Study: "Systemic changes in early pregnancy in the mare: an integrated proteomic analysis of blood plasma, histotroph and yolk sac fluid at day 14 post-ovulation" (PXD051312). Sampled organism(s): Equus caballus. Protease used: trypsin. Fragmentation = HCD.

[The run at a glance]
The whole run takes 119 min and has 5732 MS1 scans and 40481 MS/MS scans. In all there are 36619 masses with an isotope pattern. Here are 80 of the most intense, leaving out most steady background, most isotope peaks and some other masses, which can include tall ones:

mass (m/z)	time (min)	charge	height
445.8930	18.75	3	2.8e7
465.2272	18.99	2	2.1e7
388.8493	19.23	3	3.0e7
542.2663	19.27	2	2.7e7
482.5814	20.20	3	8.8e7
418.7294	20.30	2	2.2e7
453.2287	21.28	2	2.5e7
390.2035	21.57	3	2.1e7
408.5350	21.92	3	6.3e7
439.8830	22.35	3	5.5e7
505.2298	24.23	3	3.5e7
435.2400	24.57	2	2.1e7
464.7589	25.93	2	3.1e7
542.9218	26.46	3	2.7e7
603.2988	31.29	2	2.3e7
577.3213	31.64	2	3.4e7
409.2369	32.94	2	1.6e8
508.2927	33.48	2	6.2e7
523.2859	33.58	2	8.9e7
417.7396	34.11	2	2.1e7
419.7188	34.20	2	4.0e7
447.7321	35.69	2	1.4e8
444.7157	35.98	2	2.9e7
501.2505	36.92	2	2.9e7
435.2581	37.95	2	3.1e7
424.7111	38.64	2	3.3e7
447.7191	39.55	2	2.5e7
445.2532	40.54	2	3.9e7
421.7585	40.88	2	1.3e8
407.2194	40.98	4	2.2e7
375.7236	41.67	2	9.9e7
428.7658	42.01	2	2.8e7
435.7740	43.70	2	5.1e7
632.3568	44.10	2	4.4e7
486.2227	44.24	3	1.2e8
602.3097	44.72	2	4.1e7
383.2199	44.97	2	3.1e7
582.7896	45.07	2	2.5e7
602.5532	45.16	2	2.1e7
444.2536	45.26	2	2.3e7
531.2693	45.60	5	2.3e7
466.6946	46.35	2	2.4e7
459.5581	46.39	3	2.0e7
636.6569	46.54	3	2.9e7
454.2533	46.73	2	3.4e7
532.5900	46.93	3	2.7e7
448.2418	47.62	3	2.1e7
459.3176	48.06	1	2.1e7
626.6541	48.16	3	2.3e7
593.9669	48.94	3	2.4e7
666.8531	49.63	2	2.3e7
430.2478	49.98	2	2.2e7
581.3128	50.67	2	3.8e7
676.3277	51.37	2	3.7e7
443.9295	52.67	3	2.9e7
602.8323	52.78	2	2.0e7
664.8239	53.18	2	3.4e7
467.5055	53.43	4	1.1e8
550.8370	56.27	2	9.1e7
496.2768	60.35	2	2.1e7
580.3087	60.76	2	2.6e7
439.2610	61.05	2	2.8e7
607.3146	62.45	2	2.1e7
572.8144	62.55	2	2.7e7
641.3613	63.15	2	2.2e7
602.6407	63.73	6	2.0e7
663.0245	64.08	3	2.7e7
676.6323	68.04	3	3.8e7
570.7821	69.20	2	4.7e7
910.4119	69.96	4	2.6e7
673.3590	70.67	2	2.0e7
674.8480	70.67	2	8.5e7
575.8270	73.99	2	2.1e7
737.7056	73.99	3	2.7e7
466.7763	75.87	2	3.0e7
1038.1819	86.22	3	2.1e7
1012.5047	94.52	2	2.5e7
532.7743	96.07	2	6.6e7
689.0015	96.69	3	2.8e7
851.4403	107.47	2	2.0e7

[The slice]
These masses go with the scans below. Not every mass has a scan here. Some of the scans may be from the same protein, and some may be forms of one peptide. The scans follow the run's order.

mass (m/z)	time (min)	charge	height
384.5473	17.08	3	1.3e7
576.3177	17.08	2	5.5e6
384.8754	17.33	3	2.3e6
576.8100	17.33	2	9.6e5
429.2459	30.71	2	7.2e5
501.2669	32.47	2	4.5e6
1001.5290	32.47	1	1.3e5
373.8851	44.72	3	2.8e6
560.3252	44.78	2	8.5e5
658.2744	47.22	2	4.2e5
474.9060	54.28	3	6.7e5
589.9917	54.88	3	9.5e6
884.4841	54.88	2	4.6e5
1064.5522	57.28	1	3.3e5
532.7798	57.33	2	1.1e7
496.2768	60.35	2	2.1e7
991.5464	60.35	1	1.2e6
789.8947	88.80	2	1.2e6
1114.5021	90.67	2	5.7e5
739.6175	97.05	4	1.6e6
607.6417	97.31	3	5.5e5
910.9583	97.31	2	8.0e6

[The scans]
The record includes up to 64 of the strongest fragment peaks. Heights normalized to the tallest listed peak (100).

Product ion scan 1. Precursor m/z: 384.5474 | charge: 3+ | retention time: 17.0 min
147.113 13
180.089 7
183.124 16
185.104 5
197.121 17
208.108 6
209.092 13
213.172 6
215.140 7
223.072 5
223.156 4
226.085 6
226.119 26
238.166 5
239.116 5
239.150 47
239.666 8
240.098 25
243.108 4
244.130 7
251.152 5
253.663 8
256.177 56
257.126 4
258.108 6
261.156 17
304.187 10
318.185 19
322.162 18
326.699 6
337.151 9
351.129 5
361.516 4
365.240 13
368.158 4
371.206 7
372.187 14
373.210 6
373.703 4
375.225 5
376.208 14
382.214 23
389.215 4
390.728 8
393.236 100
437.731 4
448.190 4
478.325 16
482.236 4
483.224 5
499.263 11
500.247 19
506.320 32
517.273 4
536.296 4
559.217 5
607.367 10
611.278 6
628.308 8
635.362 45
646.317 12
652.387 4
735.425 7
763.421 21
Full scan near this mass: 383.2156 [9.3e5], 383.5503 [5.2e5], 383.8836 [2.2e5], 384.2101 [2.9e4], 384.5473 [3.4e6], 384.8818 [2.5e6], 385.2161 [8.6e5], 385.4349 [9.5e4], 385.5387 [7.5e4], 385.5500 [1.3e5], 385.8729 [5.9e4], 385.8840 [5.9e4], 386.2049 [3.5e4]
Leading candidate: VRHLEQQNK
Confidence: 99%
Also possible: -
Source protein: Keratin, type II cytoskeletal 8 (KRT8, F6WKL7) (or a close relative)
Explained peaks: 147.11 (y1), 197.12 (b3++), 223.16 (internal-HL-CO), 238.17 (b2-H2O), 239.15 (b2-NH3), 240.10 (internal-EQ-H2O), 243.11 (internal-QN), 244.13 (y2-NH3), 251.15 (internal-HL), 253.66 (b4++), 256.18 (b2), 257.13 (internal-QQ), 258.11 (internal-EQ), 261.16 (y2), 318.19 (b5++), 365.24 (a3), 371.21 (y3-H2O), 372.19 (y3-NH3), 373.21 (b6-H2O++), 373.70 (b6-NH3++), 375.23 (b3-H2O), 376.21 (b3-NH3), 382.21 (b6++), 389.22 (y3), 393.24 (b3), 437.73 (b7-NH3++), 478.33 (a4), 499.26 (y4-H2O), 500.25 (y4-NH3), 506.32 (b4), 517.27 (y4), 536.30 (internal-RHLE), 607.37 (a5), 628.31 (y5-H2O), 635.36 (b5), 646.32 (y5), 735.43 (a6), 763.42 (b6)

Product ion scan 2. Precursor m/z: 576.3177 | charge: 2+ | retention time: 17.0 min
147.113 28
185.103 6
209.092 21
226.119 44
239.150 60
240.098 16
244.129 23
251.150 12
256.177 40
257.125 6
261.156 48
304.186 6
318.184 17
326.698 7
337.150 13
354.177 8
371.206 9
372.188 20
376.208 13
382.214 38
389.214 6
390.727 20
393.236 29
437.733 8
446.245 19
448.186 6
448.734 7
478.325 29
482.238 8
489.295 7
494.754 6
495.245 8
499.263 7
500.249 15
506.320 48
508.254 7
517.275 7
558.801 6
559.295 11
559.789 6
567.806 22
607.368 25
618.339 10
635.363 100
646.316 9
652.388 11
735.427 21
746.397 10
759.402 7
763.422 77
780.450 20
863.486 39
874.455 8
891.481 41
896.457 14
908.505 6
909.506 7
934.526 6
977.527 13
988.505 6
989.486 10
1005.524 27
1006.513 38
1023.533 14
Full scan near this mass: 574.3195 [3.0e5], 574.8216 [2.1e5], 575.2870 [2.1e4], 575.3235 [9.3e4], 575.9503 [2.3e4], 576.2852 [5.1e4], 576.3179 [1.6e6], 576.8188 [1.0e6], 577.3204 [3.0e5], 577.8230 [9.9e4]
The same neutral mass as scan 1, in a different charge state and at about the same time. Recurring here: that scan's b5++, b6, b6++, y1, y2, y3, y4 and y5.
Leading candidate: VRHLEQQNK
Confidence: 99%
Also possible: -
Source protein: Keratin, type II cytoskeletal 8 (KRT8, F6WKL7) (or a close relative)
Explained peaks: 147.11 (y1), 239.15 (b2-NH3), 244.13 (y2-NH3), 251.15 (internal-HL), 256.18 (b2), 257.13 (internal-QQ), 261.16 (y2), 318.18 (b5++), 371.21 (y3-H2O), 372.19 (y3-NH3), 376.21 (b3-NH3), 382.21 (b6++), 389.21 (y3), 393.24 (b3), 437.73 (b7-NH3++), 446.25 (b7++), 448.73 (y7++), 478.33 (a4), 489.30 (b4-NH3), 494.75 (b8-NH3++), 499.26 (y4-H2O), 500.25 (y4-NH3), 506.32 (b4), 508.25 (internal-HLEQ), 517.28 (y4), 567.81 (precursor-NH3++), 607.37 (a5), 618.34 (b5-NH3), 635.36 (b5), 646.32 (y5), 735.43 (a6), 746.40 (b6-NH3), 759.40 (y6), 763.42 (b6), 863.49 (a7), 874.46 (b7-NH3), 891.48 (b7), 896.46 (y7), 977.53 (a8), 988.51 (b8-NH3), 1005.52 (b8)

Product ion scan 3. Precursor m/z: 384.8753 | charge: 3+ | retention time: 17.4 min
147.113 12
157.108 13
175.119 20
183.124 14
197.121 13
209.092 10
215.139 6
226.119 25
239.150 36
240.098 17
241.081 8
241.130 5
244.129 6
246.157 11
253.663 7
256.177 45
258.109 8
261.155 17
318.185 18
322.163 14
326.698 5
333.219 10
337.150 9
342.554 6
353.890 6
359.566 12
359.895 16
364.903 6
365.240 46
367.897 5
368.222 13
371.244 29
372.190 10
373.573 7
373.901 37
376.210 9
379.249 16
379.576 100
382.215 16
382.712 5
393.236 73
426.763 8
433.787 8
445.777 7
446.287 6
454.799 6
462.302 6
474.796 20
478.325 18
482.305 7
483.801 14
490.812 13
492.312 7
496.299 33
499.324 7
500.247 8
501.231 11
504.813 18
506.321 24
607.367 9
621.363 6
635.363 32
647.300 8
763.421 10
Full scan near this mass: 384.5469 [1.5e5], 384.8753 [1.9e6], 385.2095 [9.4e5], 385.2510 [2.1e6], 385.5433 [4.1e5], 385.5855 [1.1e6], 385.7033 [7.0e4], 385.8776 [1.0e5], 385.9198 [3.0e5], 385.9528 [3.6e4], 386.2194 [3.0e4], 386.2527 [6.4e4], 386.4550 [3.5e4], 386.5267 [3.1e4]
Compared with scan 2, the neutral mass is about 0.98 Da heavier. Shared peaks include that scan's b3, b4, b5, b5++, b6, b6++, y1 and y2. Moved by the same mass: that scan's y5 to 647.30.
Leading candidate: VRHLEQQ[+0.9840]NK
Confidence: 90%
Also possible: VRHLEQQN[+0.9840]K 5%
Source protein: Keratin, type II cytoskeletal 8 (KRT8, F6WKL7) (or a close relative)
Explained peaks (best match): 147.11 (y1), 197.12 (b3++), 239.15 (b2-NH3), 244.13 (y2-NH3), 253.66 (b4++), 256.18 (b2), 261.16 (y2), 318.19 (b5++), 365.24 (a3), 372.19 (y3-H2O), 376.21 (b3-NH3), 382.22 (b6++), 393.24 (b3), 478.33 (a4), 500.25 (y4-H2O), 501.23 (y4-NH3), 506.32 (b4), 607.37 (a5), 635.36 (b5), 647.30 (y5), 763.42 (b6)

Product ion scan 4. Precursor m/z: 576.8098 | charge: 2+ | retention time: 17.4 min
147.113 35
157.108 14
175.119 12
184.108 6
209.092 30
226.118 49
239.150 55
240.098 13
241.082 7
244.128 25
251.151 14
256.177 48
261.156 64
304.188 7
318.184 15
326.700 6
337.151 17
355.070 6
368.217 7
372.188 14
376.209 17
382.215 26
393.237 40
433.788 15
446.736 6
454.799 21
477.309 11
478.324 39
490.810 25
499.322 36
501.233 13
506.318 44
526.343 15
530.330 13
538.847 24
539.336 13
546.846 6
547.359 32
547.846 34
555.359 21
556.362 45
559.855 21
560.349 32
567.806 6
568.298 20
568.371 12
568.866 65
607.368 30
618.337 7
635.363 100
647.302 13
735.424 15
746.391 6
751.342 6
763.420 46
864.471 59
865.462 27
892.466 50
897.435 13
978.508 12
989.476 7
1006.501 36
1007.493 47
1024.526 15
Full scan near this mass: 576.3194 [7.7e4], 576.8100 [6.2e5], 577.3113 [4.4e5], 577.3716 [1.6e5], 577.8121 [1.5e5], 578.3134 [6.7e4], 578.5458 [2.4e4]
Same neutral mass as scan 3, in a different charge state and at about the same time. The peaks in common include that scan's b4, b5, b5++, b6, b6++, y1, y2 and y5.
Leading candidate: VRHLEQQ[+0.9840]NK
Confidence: 99%
Also possible: -
Source protein: Keratin, type II cytoskeletal 8 (KRT8, F6WKL7) (or a close relative)
Explained peaks: 147.11 (y1), 239.15 (b2-NH3), 244.13 (y2-NH3), 251.15 (internal-HL), 256.18 (b2), 261.16 (y2), 318.18 (b5++), 372.19 (y3-H2O), 376.21 (b3-NH3), 382.22 (b6++), 393.24 (b3), 446.74 (b7++), 478.32 (a4), 501.23 (y4-NH3), 506.32 (b4), 567.81 (precursor-H2O++), 568.30 (precursor-NH3++), 607.37 (a5), 618.34 (b5-NH3), 635.36 (b5), 647.30 (y5), 735.42 (a6), 746.39 (b6-NH3), 763.42 (b6), 864.47 (a7), 892.47 (b7), 897.44 (y7), 978.51 (a8), 989.48 (b8-NH3), 1006.50 (b8)

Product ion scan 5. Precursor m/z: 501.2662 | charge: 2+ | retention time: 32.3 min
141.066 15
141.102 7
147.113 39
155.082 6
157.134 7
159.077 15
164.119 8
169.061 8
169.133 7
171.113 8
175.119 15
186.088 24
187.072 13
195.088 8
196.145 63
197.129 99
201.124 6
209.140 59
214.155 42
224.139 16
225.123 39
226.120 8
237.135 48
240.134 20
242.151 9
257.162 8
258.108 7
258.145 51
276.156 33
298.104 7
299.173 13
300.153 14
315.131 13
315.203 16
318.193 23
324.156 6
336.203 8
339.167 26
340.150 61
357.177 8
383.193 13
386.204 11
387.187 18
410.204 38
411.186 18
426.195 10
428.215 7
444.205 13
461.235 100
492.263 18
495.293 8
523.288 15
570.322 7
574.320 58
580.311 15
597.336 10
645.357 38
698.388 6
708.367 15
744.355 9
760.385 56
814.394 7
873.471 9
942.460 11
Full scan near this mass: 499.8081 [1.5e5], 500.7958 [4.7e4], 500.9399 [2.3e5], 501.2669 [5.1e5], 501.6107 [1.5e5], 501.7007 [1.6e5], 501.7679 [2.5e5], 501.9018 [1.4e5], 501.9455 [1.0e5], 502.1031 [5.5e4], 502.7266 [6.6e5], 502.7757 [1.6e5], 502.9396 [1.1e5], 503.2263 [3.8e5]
Leading candidate: QLDALGQEK
Confidence: 99%
Also possible: -
Source protein: Keratin, type II cytoskeletal 8 (KRT8, F6WKL7) (or a close relative)
Explained peaks: 147.11 (y1), 159.08 (internal-DA-CO), 171.11 (internal-LG), 186.09 (internal-GQ), 187.07 (internal-DA), 214.16 (a2), 224.14 (b2-H2O), 225.12 (b2-NH3), 242.15 (b2), 258.11 (internal-QE), 258.15 (y2-H2O), 276.16 (y2), 299.17 (internal-LGQ), 300.15 (internal-LDA), 315.13 (internal-GQE), 339.17 (b3-H2O), 340.15 (b3-NH3), 357.18 (b3), 386.20 (y3-H2O), 387.19 (y3-NH3), 410.20 (b4-H2O), 411.19 (b4-NH3), 428.22 (b4), 444.21 (y4-NH3), 461.24 (y4), 492.26 (precursor-H2O++), 523.29 (b5-H2O), 574.32 (y5), 580.31 (b6-H2O), 645.36 (y6), 708.37 (b7-H2O), 760.39 (y7), 873.47 (y8)

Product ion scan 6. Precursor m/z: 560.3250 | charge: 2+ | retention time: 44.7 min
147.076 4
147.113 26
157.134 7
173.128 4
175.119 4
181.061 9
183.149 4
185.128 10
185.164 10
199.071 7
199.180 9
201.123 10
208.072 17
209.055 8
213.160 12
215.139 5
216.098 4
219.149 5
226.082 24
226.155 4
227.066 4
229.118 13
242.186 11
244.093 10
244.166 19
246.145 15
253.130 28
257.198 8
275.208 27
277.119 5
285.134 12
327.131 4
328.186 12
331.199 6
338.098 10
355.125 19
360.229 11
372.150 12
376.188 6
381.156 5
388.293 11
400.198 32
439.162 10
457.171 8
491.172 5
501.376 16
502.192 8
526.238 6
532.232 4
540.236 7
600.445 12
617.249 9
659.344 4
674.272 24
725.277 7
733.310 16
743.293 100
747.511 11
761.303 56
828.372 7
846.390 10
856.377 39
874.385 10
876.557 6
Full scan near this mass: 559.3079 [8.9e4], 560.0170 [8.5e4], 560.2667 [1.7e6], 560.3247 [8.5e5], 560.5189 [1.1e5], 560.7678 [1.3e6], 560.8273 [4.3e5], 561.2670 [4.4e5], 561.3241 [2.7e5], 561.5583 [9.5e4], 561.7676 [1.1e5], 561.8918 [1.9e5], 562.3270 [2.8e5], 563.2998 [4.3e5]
Leading candidate: ENEFVLIKK
Confidence: 95%
Also possible: -
Source protein: Keratin, type II cytoskeletal 8 (KRT8, F6WKL7) (or a close relative)
Explained peaks: 147.11 (y1), 216.10 (a2), 226.08 (b2-H2O), 227.07 (b2-NH3), 244.09 (b2), 257.20 (y2-H2O), 275.21 (y2), 355.13 (b3-H2O), 360.23 (internal-FVL), 376.19 (internal-EFV), 388.29 (y3), 501.38 (y4), 502.19 (b4-H2O), 600.45 (y5), 747.51 (y6), 876.56 (y7)

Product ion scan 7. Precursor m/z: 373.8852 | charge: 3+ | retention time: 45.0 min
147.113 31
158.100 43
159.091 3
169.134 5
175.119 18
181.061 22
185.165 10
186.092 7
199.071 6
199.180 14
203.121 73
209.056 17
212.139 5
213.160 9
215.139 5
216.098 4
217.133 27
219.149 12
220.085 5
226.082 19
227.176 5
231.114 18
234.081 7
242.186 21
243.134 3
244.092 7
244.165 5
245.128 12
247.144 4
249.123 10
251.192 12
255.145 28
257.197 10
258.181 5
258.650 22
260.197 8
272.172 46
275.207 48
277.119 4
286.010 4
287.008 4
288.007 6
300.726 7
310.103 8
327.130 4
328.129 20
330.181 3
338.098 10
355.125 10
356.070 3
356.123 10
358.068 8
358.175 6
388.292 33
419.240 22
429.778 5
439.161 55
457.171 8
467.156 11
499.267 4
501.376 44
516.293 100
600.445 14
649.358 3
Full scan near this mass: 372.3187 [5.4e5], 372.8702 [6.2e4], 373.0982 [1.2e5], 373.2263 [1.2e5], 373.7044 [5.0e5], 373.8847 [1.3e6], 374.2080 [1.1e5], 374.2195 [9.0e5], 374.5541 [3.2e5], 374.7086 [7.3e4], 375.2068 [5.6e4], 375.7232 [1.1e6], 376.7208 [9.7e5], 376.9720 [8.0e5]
The same neutral mass as scan 6, in a different charge state and at about the same time. Shared peaks include scan 6's b2, y1, y2, y3, y4 and y5.
Leading candidate: ENEFVLIKK
Confidence: 95%
Also possible: -
Source protein: Keratin, type II cytoskeletal 8 (KRT8, F6WKL7) (or a close relative)
Explained peaks: 147.11 (y1), 216.10 (a2), 226.08 (b2-H2O), 244.09 (b2), 251.19 (y4++), 257.20 (y2-H2O), 258.18 (y2-NH3), 275.21 (y2), 300.73 (y5++), 355.13 (b3-H2O), 388.29 (y3), 429.78 (y7-H2O++), 501.38 (y4), 600.45 (y5)

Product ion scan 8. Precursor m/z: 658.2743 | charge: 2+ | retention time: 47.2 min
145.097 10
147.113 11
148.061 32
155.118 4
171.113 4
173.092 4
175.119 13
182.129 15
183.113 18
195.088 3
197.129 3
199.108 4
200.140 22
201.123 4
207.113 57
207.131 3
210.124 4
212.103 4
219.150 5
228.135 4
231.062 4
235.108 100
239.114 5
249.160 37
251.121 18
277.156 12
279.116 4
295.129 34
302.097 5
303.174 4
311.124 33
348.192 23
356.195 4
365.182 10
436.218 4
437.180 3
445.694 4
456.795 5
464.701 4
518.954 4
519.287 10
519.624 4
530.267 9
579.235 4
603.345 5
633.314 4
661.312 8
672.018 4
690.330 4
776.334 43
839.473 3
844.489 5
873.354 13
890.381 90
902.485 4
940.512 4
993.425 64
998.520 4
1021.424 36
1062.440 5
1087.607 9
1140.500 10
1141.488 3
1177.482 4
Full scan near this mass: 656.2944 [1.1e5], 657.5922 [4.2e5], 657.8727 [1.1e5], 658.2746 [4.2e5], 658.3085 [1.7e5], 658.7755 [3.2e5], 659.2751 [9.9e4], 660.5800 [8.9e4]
Leading candidate: TARSNMDNMFE
Confidence: 99%
Also possible: -
Source protein: Keratin, type II cytoskeletal 8 (KRT8, F6WKL7) (or a close relative)
Explained peaks: 145.10 (a2), 148.06 (y1), 173.09 (b2), 295.13 (y2), 437.18 (b8-NH3++), 445.69 (b8++), 530.27 (b5), 633.31 (a6), 661.31 (b6), 776.33 (b7), 873.35 (b8-NH3), 890.38 (b8), 993.43 (a9), 1021.42 (b9)

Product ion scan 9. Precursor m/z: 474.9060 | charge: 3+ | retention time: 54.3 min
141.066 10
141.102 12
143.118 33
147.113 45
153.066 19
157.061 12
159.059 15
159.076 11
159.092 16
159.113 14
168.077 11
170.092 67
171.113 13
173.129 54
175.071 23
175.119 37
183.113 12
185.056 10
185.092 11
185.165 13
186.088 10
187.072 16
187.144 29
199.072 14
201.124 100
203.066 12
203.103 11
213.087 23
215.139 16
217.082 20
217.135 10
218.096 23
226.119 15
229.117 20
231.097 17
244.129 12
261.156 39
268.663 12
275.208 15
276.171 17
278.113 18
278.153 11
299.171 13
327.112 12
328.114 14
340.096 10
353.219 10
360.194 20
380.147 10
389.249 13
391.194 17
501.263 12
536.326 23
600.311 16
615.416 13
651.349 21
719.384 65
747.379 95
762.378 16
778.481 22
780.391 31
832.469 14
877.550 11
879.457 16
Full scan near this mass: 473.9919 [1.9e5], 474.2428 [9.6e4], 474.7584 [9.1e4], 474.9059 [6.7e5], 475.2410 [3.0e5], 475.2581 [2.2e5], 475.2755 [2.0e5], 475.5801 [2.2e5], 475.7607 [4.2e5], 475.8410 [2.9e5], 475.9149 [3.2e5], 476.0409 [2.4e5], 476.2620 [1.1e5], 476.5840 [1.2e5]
Leading candidate: NMQGLVEDFKNK
Confidence: 99%
Also possible: -
Source protein: Keratin, type II cytoskeletal 8 (KRT8, F6WKL7) (or a close relative)
Explained peaks: 147.11 (y1), 218.10 (a2), 244.13 (y2-NH3), 261.16 (y2), 268.66 (y4++), 389.25 (y3), 536.33 (y4), 651.35 (y5), 762.38 (y6-H2O), 780.39 (y6), 879.46 (y7)

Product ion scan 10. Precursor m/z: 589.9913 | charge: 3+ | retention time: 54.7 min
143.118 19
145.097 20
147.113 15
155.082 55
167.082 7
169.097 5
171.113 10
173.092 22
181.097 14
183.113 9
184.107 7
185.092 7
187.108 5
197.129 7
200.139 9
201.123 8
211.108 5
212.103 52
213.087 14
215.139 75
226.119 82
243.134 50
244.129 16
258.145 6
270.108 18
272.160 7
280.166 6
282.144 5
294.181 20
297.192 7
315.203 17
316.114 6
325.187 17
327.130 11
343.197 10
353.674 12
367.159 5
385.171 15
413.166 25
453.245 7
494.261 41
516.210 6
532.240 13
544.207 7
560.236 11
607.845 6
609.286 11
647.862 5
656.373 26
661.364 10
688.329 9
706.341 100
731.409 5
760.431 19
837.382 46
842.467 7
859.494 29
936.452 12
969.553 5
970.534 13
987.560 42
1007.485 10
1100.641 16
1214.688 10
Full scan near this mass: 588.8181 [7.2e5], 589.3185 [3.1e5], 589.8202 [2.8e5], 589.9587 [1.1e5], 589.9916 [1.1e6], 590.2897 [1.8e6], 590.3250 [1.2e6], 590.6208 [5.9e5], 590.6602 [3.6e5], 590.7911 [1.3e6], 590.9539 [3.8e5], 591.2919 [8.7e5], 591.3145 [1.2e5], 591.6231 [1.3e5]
Leading candidate: LEVDPNIQVVRTQEK
Confidence: 99%
Also possible: -
Source protein: Keratin, type II cytoskeletal 8 (KRT8, F6WKL7) (or a close relative)
Explained peaks: 147.11 (y1), 215.14 (a2), 243.13 (b2), 244.13 (y4-H2O++), 258.15 (y2-H2O), 325.19 (internal-PNI), 327.13 (internal-DPN), 453.25 (internal-PNIQ), 607.85 (y10++), 647.86 (y11-NH3++), 656.37 (y11++), 661.36 (y5), 760.43 (y6), 842.47 (y7-NH3), 859.49 (y7), 969.55 (y8-H2O), 970.53 (y8-NH3), 987.56 (y8), 1100.64 (y9), 1214.69 (y10)

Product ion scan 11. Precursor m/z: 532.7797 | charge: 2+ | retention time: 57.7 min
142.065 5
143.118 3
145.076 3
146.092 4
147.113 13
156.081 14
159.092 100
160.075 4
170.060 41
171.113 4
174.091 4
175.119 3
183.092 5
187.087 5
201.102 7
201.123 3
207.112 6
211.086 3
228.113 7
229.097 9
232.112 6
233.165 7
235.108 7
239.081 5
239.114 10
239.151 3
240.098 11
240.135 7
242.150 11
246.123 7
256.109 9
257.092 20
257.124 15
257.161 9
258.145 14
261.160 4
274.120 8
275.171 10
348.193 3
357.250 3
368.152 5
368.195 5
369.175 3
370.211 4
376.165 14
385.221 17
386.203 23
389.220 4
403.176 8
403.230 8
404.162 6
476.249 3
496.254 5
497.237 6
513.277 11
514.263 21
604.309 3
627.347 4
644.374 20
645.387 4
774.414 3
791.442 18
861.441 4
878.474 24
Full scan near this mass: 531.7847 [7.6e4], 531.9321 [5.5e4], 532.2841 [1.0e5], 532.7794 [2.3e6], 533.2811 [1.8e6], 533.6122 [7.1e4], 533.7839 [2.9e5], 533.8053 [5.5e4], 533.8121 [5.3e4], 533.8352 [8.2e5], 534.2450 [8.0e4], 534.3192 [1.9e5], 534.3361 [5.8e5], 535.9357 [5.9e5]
Leading candidate: WSFLQQQK
Confidence: 99%
Also possible: -
Source protein: Keratin, type II cytoskeletal 8 (KRT8, F6WKL7) (or a close relative)
Explained peaks: 147.11 (y1), 159.09 (immonium W), 207.11 (internal-SF-CO), 233.17 (internal-FL-CO), 235.11 (internal-SF), 242.15 (internal-LQ), 246.12 (a2), 256.11 (b2-H2O), 257.12 (internal-QQ), 257.16 (y2-H2O), 258.15 (y2-NH3), 261.16 (internal-FL), 274.12 (b2), 275.17 (y2), 348.19 (internal-SFL), 370.21 (internal-LQQ), 385.22 (y3-H2O), 386.20 (y3-NH3), 389.22 (internal-FLQ), 403.18 (b3-H2O), 403.23 (y3), 476.25 (internal-SFLQ), 513.28 (y4-H2O), 514.26 (y4-NH3), 627.35 (y5-NH3), 644.37 (y5), 774.41 (y6-NH3), 791.44 (y6), 861.44 (y7-NH3), 878.47 (y7)

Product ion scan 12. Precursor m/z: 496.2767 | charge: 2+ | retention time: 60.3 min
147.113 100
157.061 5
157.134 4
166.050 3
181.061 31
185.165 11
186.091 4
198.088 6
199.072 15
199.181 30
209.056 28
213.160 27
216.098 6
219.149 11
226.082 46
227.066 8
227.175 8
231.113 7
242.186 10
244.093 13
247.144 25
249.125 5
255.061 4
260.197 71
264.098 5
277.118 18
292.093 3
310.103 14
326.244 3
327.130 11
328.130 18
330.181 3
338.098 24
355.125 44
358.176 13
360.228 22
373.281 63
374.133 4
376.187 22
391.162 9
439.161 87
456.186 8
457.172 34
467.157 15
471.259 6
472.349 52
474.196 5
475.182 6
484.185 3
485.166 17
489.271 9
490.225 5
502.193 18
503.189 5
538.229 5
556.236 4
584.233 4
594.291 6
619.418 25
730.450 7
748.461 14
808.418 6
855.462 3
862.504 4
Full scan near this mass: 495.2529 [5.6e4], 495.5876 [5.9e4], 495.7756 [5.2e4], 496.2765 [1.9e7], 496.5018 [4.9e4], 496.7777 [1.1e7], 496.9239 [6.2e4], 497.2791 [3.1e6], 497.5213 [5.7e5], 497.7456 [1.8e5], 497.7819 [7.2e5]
Relative to scan 7, this peptide measures about 128.09 Da lighter. The peaks in common include scan 7's b2 and y1. Moved by the same mass: that scan's y3 to 260.20 (y2 here), y4 to 373.28 (y3 here), y5 to 472.35 (y4 here).
Leading candidate: ENEFVLIK
Confidence: 95%
Also possible: -
Source protein: Keratin, type II cytoskeletal 8 (KRT8, F6WKL7) (or a close relative)
Explained peaks: 147.11 (y1), 185.17 (internal-VL-CO), 199.18 (internal-LI-CO), 213.16 (internal-VL), 216.10 (a2), 219.15 (internal-FV-CO), 226.08 (b2-H2O), 227.07 (b2-NH3), 227.18 (internal-LI), 242.19 (y2-H2O), 244.09 (b2), 247.14 (internal-FV), 249.13 (internal-EF-CO), 260.20 (y2), 277.12 (internal-EF), 326.24 (internal-VLI), 355.13 (b3-H2O), 358.18 (internal-EFV-H2O), 360.23 (internal-FVL), 373.28 (y3), 376.19 (internal-EFV), 391.16 (internal-NEF), 472.35 (y4), 489.27 (internal-EFVL), 502.19 (b4-H2O), 619.42 (y5), 730.45 (y6-H2O), 748.46 (y6), 862.50 (y7)

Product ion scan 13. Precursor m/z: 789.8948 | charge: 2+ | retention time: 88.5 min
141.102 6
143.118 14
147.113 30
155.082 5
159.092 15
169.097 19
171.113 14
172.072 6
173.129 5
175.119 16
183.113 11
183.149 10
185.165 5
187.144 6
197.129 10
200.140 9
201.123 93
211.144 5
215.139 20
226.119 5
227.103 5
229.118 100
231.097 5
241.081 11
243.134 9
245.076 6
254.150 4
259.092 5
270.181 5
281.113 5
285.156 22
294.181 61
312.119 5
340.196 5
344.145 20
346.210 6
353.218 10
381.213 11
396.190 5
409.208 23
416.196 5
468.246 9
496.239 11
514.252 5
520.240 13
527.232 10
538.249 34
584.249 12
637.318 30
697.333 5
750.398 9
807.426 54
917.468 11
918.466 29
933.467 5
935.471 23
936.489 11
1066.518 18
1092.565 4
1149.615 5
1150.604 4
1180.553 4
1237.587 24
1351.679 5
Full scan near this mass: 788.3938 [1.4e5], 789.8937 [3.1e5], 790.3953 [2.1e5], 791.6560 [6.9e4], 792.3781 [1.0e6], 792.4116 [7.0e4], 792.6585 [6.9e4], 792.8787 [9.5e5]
Leading candidate: VELGNMQGLVEDFK
Confidence: 99%
Also possible: -
Source protein: Keratin, type II cytoskeletal 8 (KRT8, F6WKL7) (or a close relative)
Explained peaks: 143.12 (internal-LG-CO), 147.11 (y1), 171.11 (internal-LG), 172.07 (internal-GN), 201.12 (a2), 215.14 (internal-EL-CO), 229.12 (b2), 243.13 (internal-EL), 245.08 (internal-ED), 270.18 (internal-GLV), 285.16 (internal-LGN), 294.18 (y2), 344.15 (internal-VED), 381.21 (b4-H2O), 409.21 (y3), 416.20 (internal-LGNM), 468.25 (y8++), 496.24 (b5-NH3), 520.24 (y4-H2O), 538.25 (y4), 637.32 (y5), 750.40 (y6), 807.43 (y7), 917.47 (y8-H2O), 918.47 (y8-NH3), 935.47 (y8), 1066.52 (y9), 1180.55 (y10), 1237.59 (y11)

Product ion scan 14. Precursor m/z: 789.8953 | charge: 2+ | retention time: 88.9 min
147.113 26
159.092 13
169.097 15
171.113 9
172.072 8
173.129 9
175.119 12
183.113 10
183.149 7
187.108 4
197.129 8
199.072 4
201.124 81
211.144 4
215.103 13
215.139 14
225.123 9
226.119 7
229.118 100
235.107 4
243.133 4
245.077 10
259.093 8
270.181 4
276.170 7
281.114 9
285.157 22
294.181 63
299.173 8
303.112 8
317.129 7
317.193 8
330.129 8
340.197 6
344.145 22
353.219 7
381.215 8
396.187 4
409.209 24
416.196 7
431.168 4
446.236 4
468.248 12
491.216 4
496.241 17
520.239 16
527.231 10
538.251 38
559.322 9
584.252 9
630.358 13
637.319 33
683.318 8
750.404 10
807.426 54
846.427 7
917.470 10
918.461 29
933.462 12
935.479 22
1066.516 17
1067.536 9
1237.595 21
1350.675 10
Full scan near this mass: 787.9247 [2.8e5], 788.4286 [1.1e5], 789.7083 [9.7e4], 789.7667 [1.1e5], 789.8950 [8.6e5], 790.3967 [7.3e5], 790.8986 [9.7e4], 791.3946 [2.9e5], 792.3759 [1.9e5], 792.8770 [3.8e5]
The same precursor as scan 13 and at about the same time. Shared peaks include scan 13's y4, y5, y6, y7, y8, y8++, y9 and y11.
Leading candidate: VELGNMQGLVEDFK
Confidence: 99%
Also possible: -
Source protein: Keratin, type II cytoskeletal 8 (KRT8, F6WKL7) (or a close relative)
Explained peaks: 147.11 (y1), 171.11 (internal-LG), 172.07 (internal-GN), 201.12 (a2), 215.14 (internal-EL-CO), 225.12 (internal-EL-H2O), 229.12 (b2), 243.13 (internal-EL), 245.08 (internal-ED), 270.18 (internal-GLV), 276.17 (y2-H2O), 285.16 (internal-LGN), 294.18 (y2), 299.17 (internal-QGL), 303.11 (internal-GNM), 317.13 (internal-MQG), 344.15 (internal-VED), 381.22 (b4-H2O), 409.21 (y3), 416.20 (internal-LGNM), 431.17 (internal-GNMQ), 468.25 (y8++), 491.22 (internal-VEDF), 496.24 (b5-NH3), 520.24 (y4-H2O), 538.25 (y4), 637.32 (y5), 750.40 (y6), 807.43 (y7), 917.47 (y8-H2O), 918.46 (y8-NH3), 935.48 (y8), 1066.52 (y9), 1237.60 (y11), 1350.68 (y12)

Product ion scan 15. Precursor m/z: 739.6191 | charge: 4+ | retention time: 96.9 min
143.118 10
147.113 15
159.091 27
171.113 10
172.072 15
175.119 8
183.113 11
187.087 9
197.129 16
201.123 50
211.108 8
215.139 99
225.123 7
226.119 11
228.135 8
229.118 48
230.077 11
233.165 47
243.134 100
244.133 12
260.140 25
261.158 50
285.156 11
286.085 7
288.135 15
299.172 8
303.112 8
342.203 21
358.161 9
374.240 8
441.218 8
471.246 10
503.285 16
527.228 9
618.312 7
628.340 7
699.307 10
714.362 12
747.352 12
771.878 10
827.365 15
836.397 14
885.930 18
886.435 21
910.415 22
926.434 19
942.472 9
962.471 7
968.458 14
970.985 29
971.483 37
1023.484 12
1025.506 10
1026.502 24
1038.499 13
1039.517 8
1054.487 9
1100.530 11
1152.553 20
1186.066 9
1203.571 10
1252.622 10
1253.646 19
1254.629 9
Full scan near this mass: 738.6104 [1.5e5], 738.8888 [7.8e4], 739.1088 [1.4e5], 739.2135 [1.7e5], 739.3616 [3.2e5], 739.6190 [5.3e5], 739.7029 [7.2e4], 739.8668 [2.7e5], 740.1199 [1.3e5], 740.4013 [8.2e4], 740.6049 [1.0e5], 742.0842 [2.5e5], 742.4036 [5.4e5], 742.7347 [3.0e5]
Leading candidate: LEVELGNMQGLVEDFKNKYEDEINK selected as M+1
Confidence: 99%
Also possible: -
Source protein: Keratin, type II cytoskeletal 8 (KRT8, F6WKL7) (or a close relative)
Explained peaks: 143.12 (internal-LG-CO), 147.11 (y1), 171.11 (internal-LG), 172.07 (internal-GN), 201.12 (internal-EV-CO), 211.11 (internal-EV-H2O), 215.14 (a2), 225.12 (b2-H2O), 228.14 (internal-IN), 229.12 (internal-EV), 243.13 (b2), 261.16 (y2), 285.16 (internal-LGN), 299.17 (internal-QGL), 303.11 (internal-GNM), 342.20 (b3), 358.16 (internal-EVE), 374.24 (y3), 471.25 (b4), 503.29 (y4), 618.31 (y5), 714.36 (y11++), 747.35 (y6), 771.88 (y12++), 836.40 (y13++), 885.93 (y14++), 886.44 (b8), 910.42 (y7), 942.47 (y15++), 962.47 (y16-NH3++), 970.99 (y16++), 971.48 (y16++ M+1), 1026.50 (y17-NH3++), 1054.49 (b10-NH3), 1100.53 (y18++), 1152.55 (y9), 1186.07 (y20++)

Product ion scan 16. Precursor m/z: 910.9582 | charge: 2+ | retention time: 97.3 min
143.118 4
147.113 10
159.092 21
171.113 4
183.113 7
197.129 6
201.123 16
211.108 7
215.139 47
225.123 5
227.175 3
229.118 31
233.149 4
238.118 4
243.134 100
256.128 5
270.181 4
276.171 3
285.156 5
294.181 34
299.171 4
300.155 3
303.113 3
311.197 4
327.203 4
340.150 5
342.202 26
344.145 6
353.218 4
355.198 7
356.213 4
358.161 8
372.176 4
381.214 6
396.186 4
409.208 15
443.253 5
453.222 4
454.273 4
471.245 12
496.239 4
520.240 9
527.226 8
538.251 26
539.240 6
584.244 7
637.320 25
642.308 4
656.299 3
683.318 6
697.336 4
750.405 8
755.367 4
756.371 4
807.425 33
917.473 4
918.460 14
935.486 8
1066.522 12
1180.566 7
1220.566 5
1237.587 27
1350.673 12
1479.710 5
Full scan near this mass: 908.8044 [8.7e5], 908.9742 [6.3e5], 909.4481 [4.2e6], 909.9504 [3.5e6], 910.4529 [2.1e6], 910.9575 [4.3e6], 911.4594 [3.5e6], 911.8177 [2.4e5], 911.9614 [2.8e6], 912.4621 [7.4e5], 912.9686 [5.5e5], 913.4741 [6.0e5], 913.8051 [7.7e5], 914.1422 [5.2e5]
Against scan 14, this peptide measures about 242.13 Da heavier. Shared peaks include scan 14's y4, y5, y6, y7, y8, y9, y11 and y12. Moved by the same mass: scan 14's b2 to 471.25 (b4 here).
Leading candidate: LEVELGNMQGLVEDFK
Confidence: 99%
Also possible: -
Source protein: Keratin, type II cytoskeletal 8 (KRT8, F6WKL7) (or a close relative)
Explained peaks: 143.12 (internal-LG-CO), 147.11 (y1), 171.11 (internal-LG), 201.12 (internal-EV-CO), 211.11 (internal-EV-H2O), 215.14 (a2), 225.12 (b2-H2O), 229.12 (internal-EV), 243.13 (b2), 270.18 (internal-GLV), 276.17 (y2-H2O), 285.16 (internal-LGN), 294.18 (y2), 299.17 (internal-QGL), 300.16 (internal-ELG), 303.11 (internal-GNM), 340.15 (internal-EVE-H2O), 342.20 (b3), 344.15 (internal-VED), 358.16 (internal-EVE), 409.21 (y3), 443.25 (a4), 471.25 (b4), 520.24 (y4-H2O), 538.25 (y4), 637.32 (y5), 750.41 (y6), 807.43 (y7), 917.47 (y8-H2O), 918.46 (y8-NH3), 935.49 (y8), 1066.52 (y9), 1180.57 (y10), 1220.57 (y11-NH3), 1237.59 (y11), 1350.67 (y12), 1479.71 (y13)

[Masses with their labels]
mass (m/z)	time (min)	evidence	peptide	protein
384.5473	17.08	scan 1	VRHLEQQNK	KRT8 (or a close relative)
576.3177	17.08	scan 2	VRHLEQQNK	KRT8 (or a close relative)
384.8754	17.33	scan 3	VRHLEQQ[+0.9840]NK (site uncertain)	KRT8 (or a close relative)
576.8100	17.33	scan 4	VRHLEQQ[+0.9840]NK	KRT8 (or a close relative)
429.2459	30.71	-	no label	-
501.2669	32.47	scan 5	QLDALGQEK	KRT8 (or a close relative)
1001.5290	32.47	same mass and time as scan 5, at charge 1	QLDALGQEK	KRT8 (or a close relative)
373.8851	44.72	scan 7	ENEFVLIKK	KRT8 (or a close relative)
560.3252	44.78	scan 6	ENEFVLIKK	KRT8 (or a close relative)
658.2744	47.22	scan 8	TARSNMDNMFE	KRT8 (or a close relative)
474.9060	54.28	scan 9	NMQGLVEDFKNK	KRT8 (or a close relative)
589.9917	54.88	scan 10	LEVDPNIQVVRTQEK	KRT8 (or a close relative)
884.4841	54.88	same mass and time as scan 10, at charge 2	LEVDPNIQVVRTQEK	KRT8 (or a close relative)
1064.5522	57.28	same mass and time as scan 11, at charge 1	WSFLQQQK	KRT8 (or a close relative)
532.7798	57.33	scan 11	WSFLQQQK	KRT8 (or a close relative)
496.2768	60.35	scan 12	ENEFVLIK	KRT8 (or a close relative)
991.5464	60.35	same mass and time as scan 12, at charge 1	ENEFVLIK	KRT8 (or a close relative)
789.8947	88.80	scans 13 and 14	VELGNMQGLVEDFK	KRT8 (or a close relative)
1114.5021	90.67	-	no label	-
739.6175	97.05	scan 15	LEVELGNMQGLVEDFKNKYEDEINK selected as M+1	KRT8 (or a close relative)
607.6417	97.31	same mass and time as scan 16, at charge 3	LEVELGNMQGLVEDFK	KRT8 (or a close relative)
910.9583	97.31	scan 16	LEVELGNMQGLVEDFK	KRT8 (or a close relative)

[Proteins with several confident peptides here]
- Scans 1, 2, 3, 4, 5, 6, 7, 8, 9, 10, 11, 12, 13, 14, 15 and 16: 11 peptides of Keratin, type II cytoskeletal 8 (KRT8, F6WKL7). These scans cover residues 84-98, 115-123, 129-147, 156-164, 167-191 and 196-204 of its 492 residues.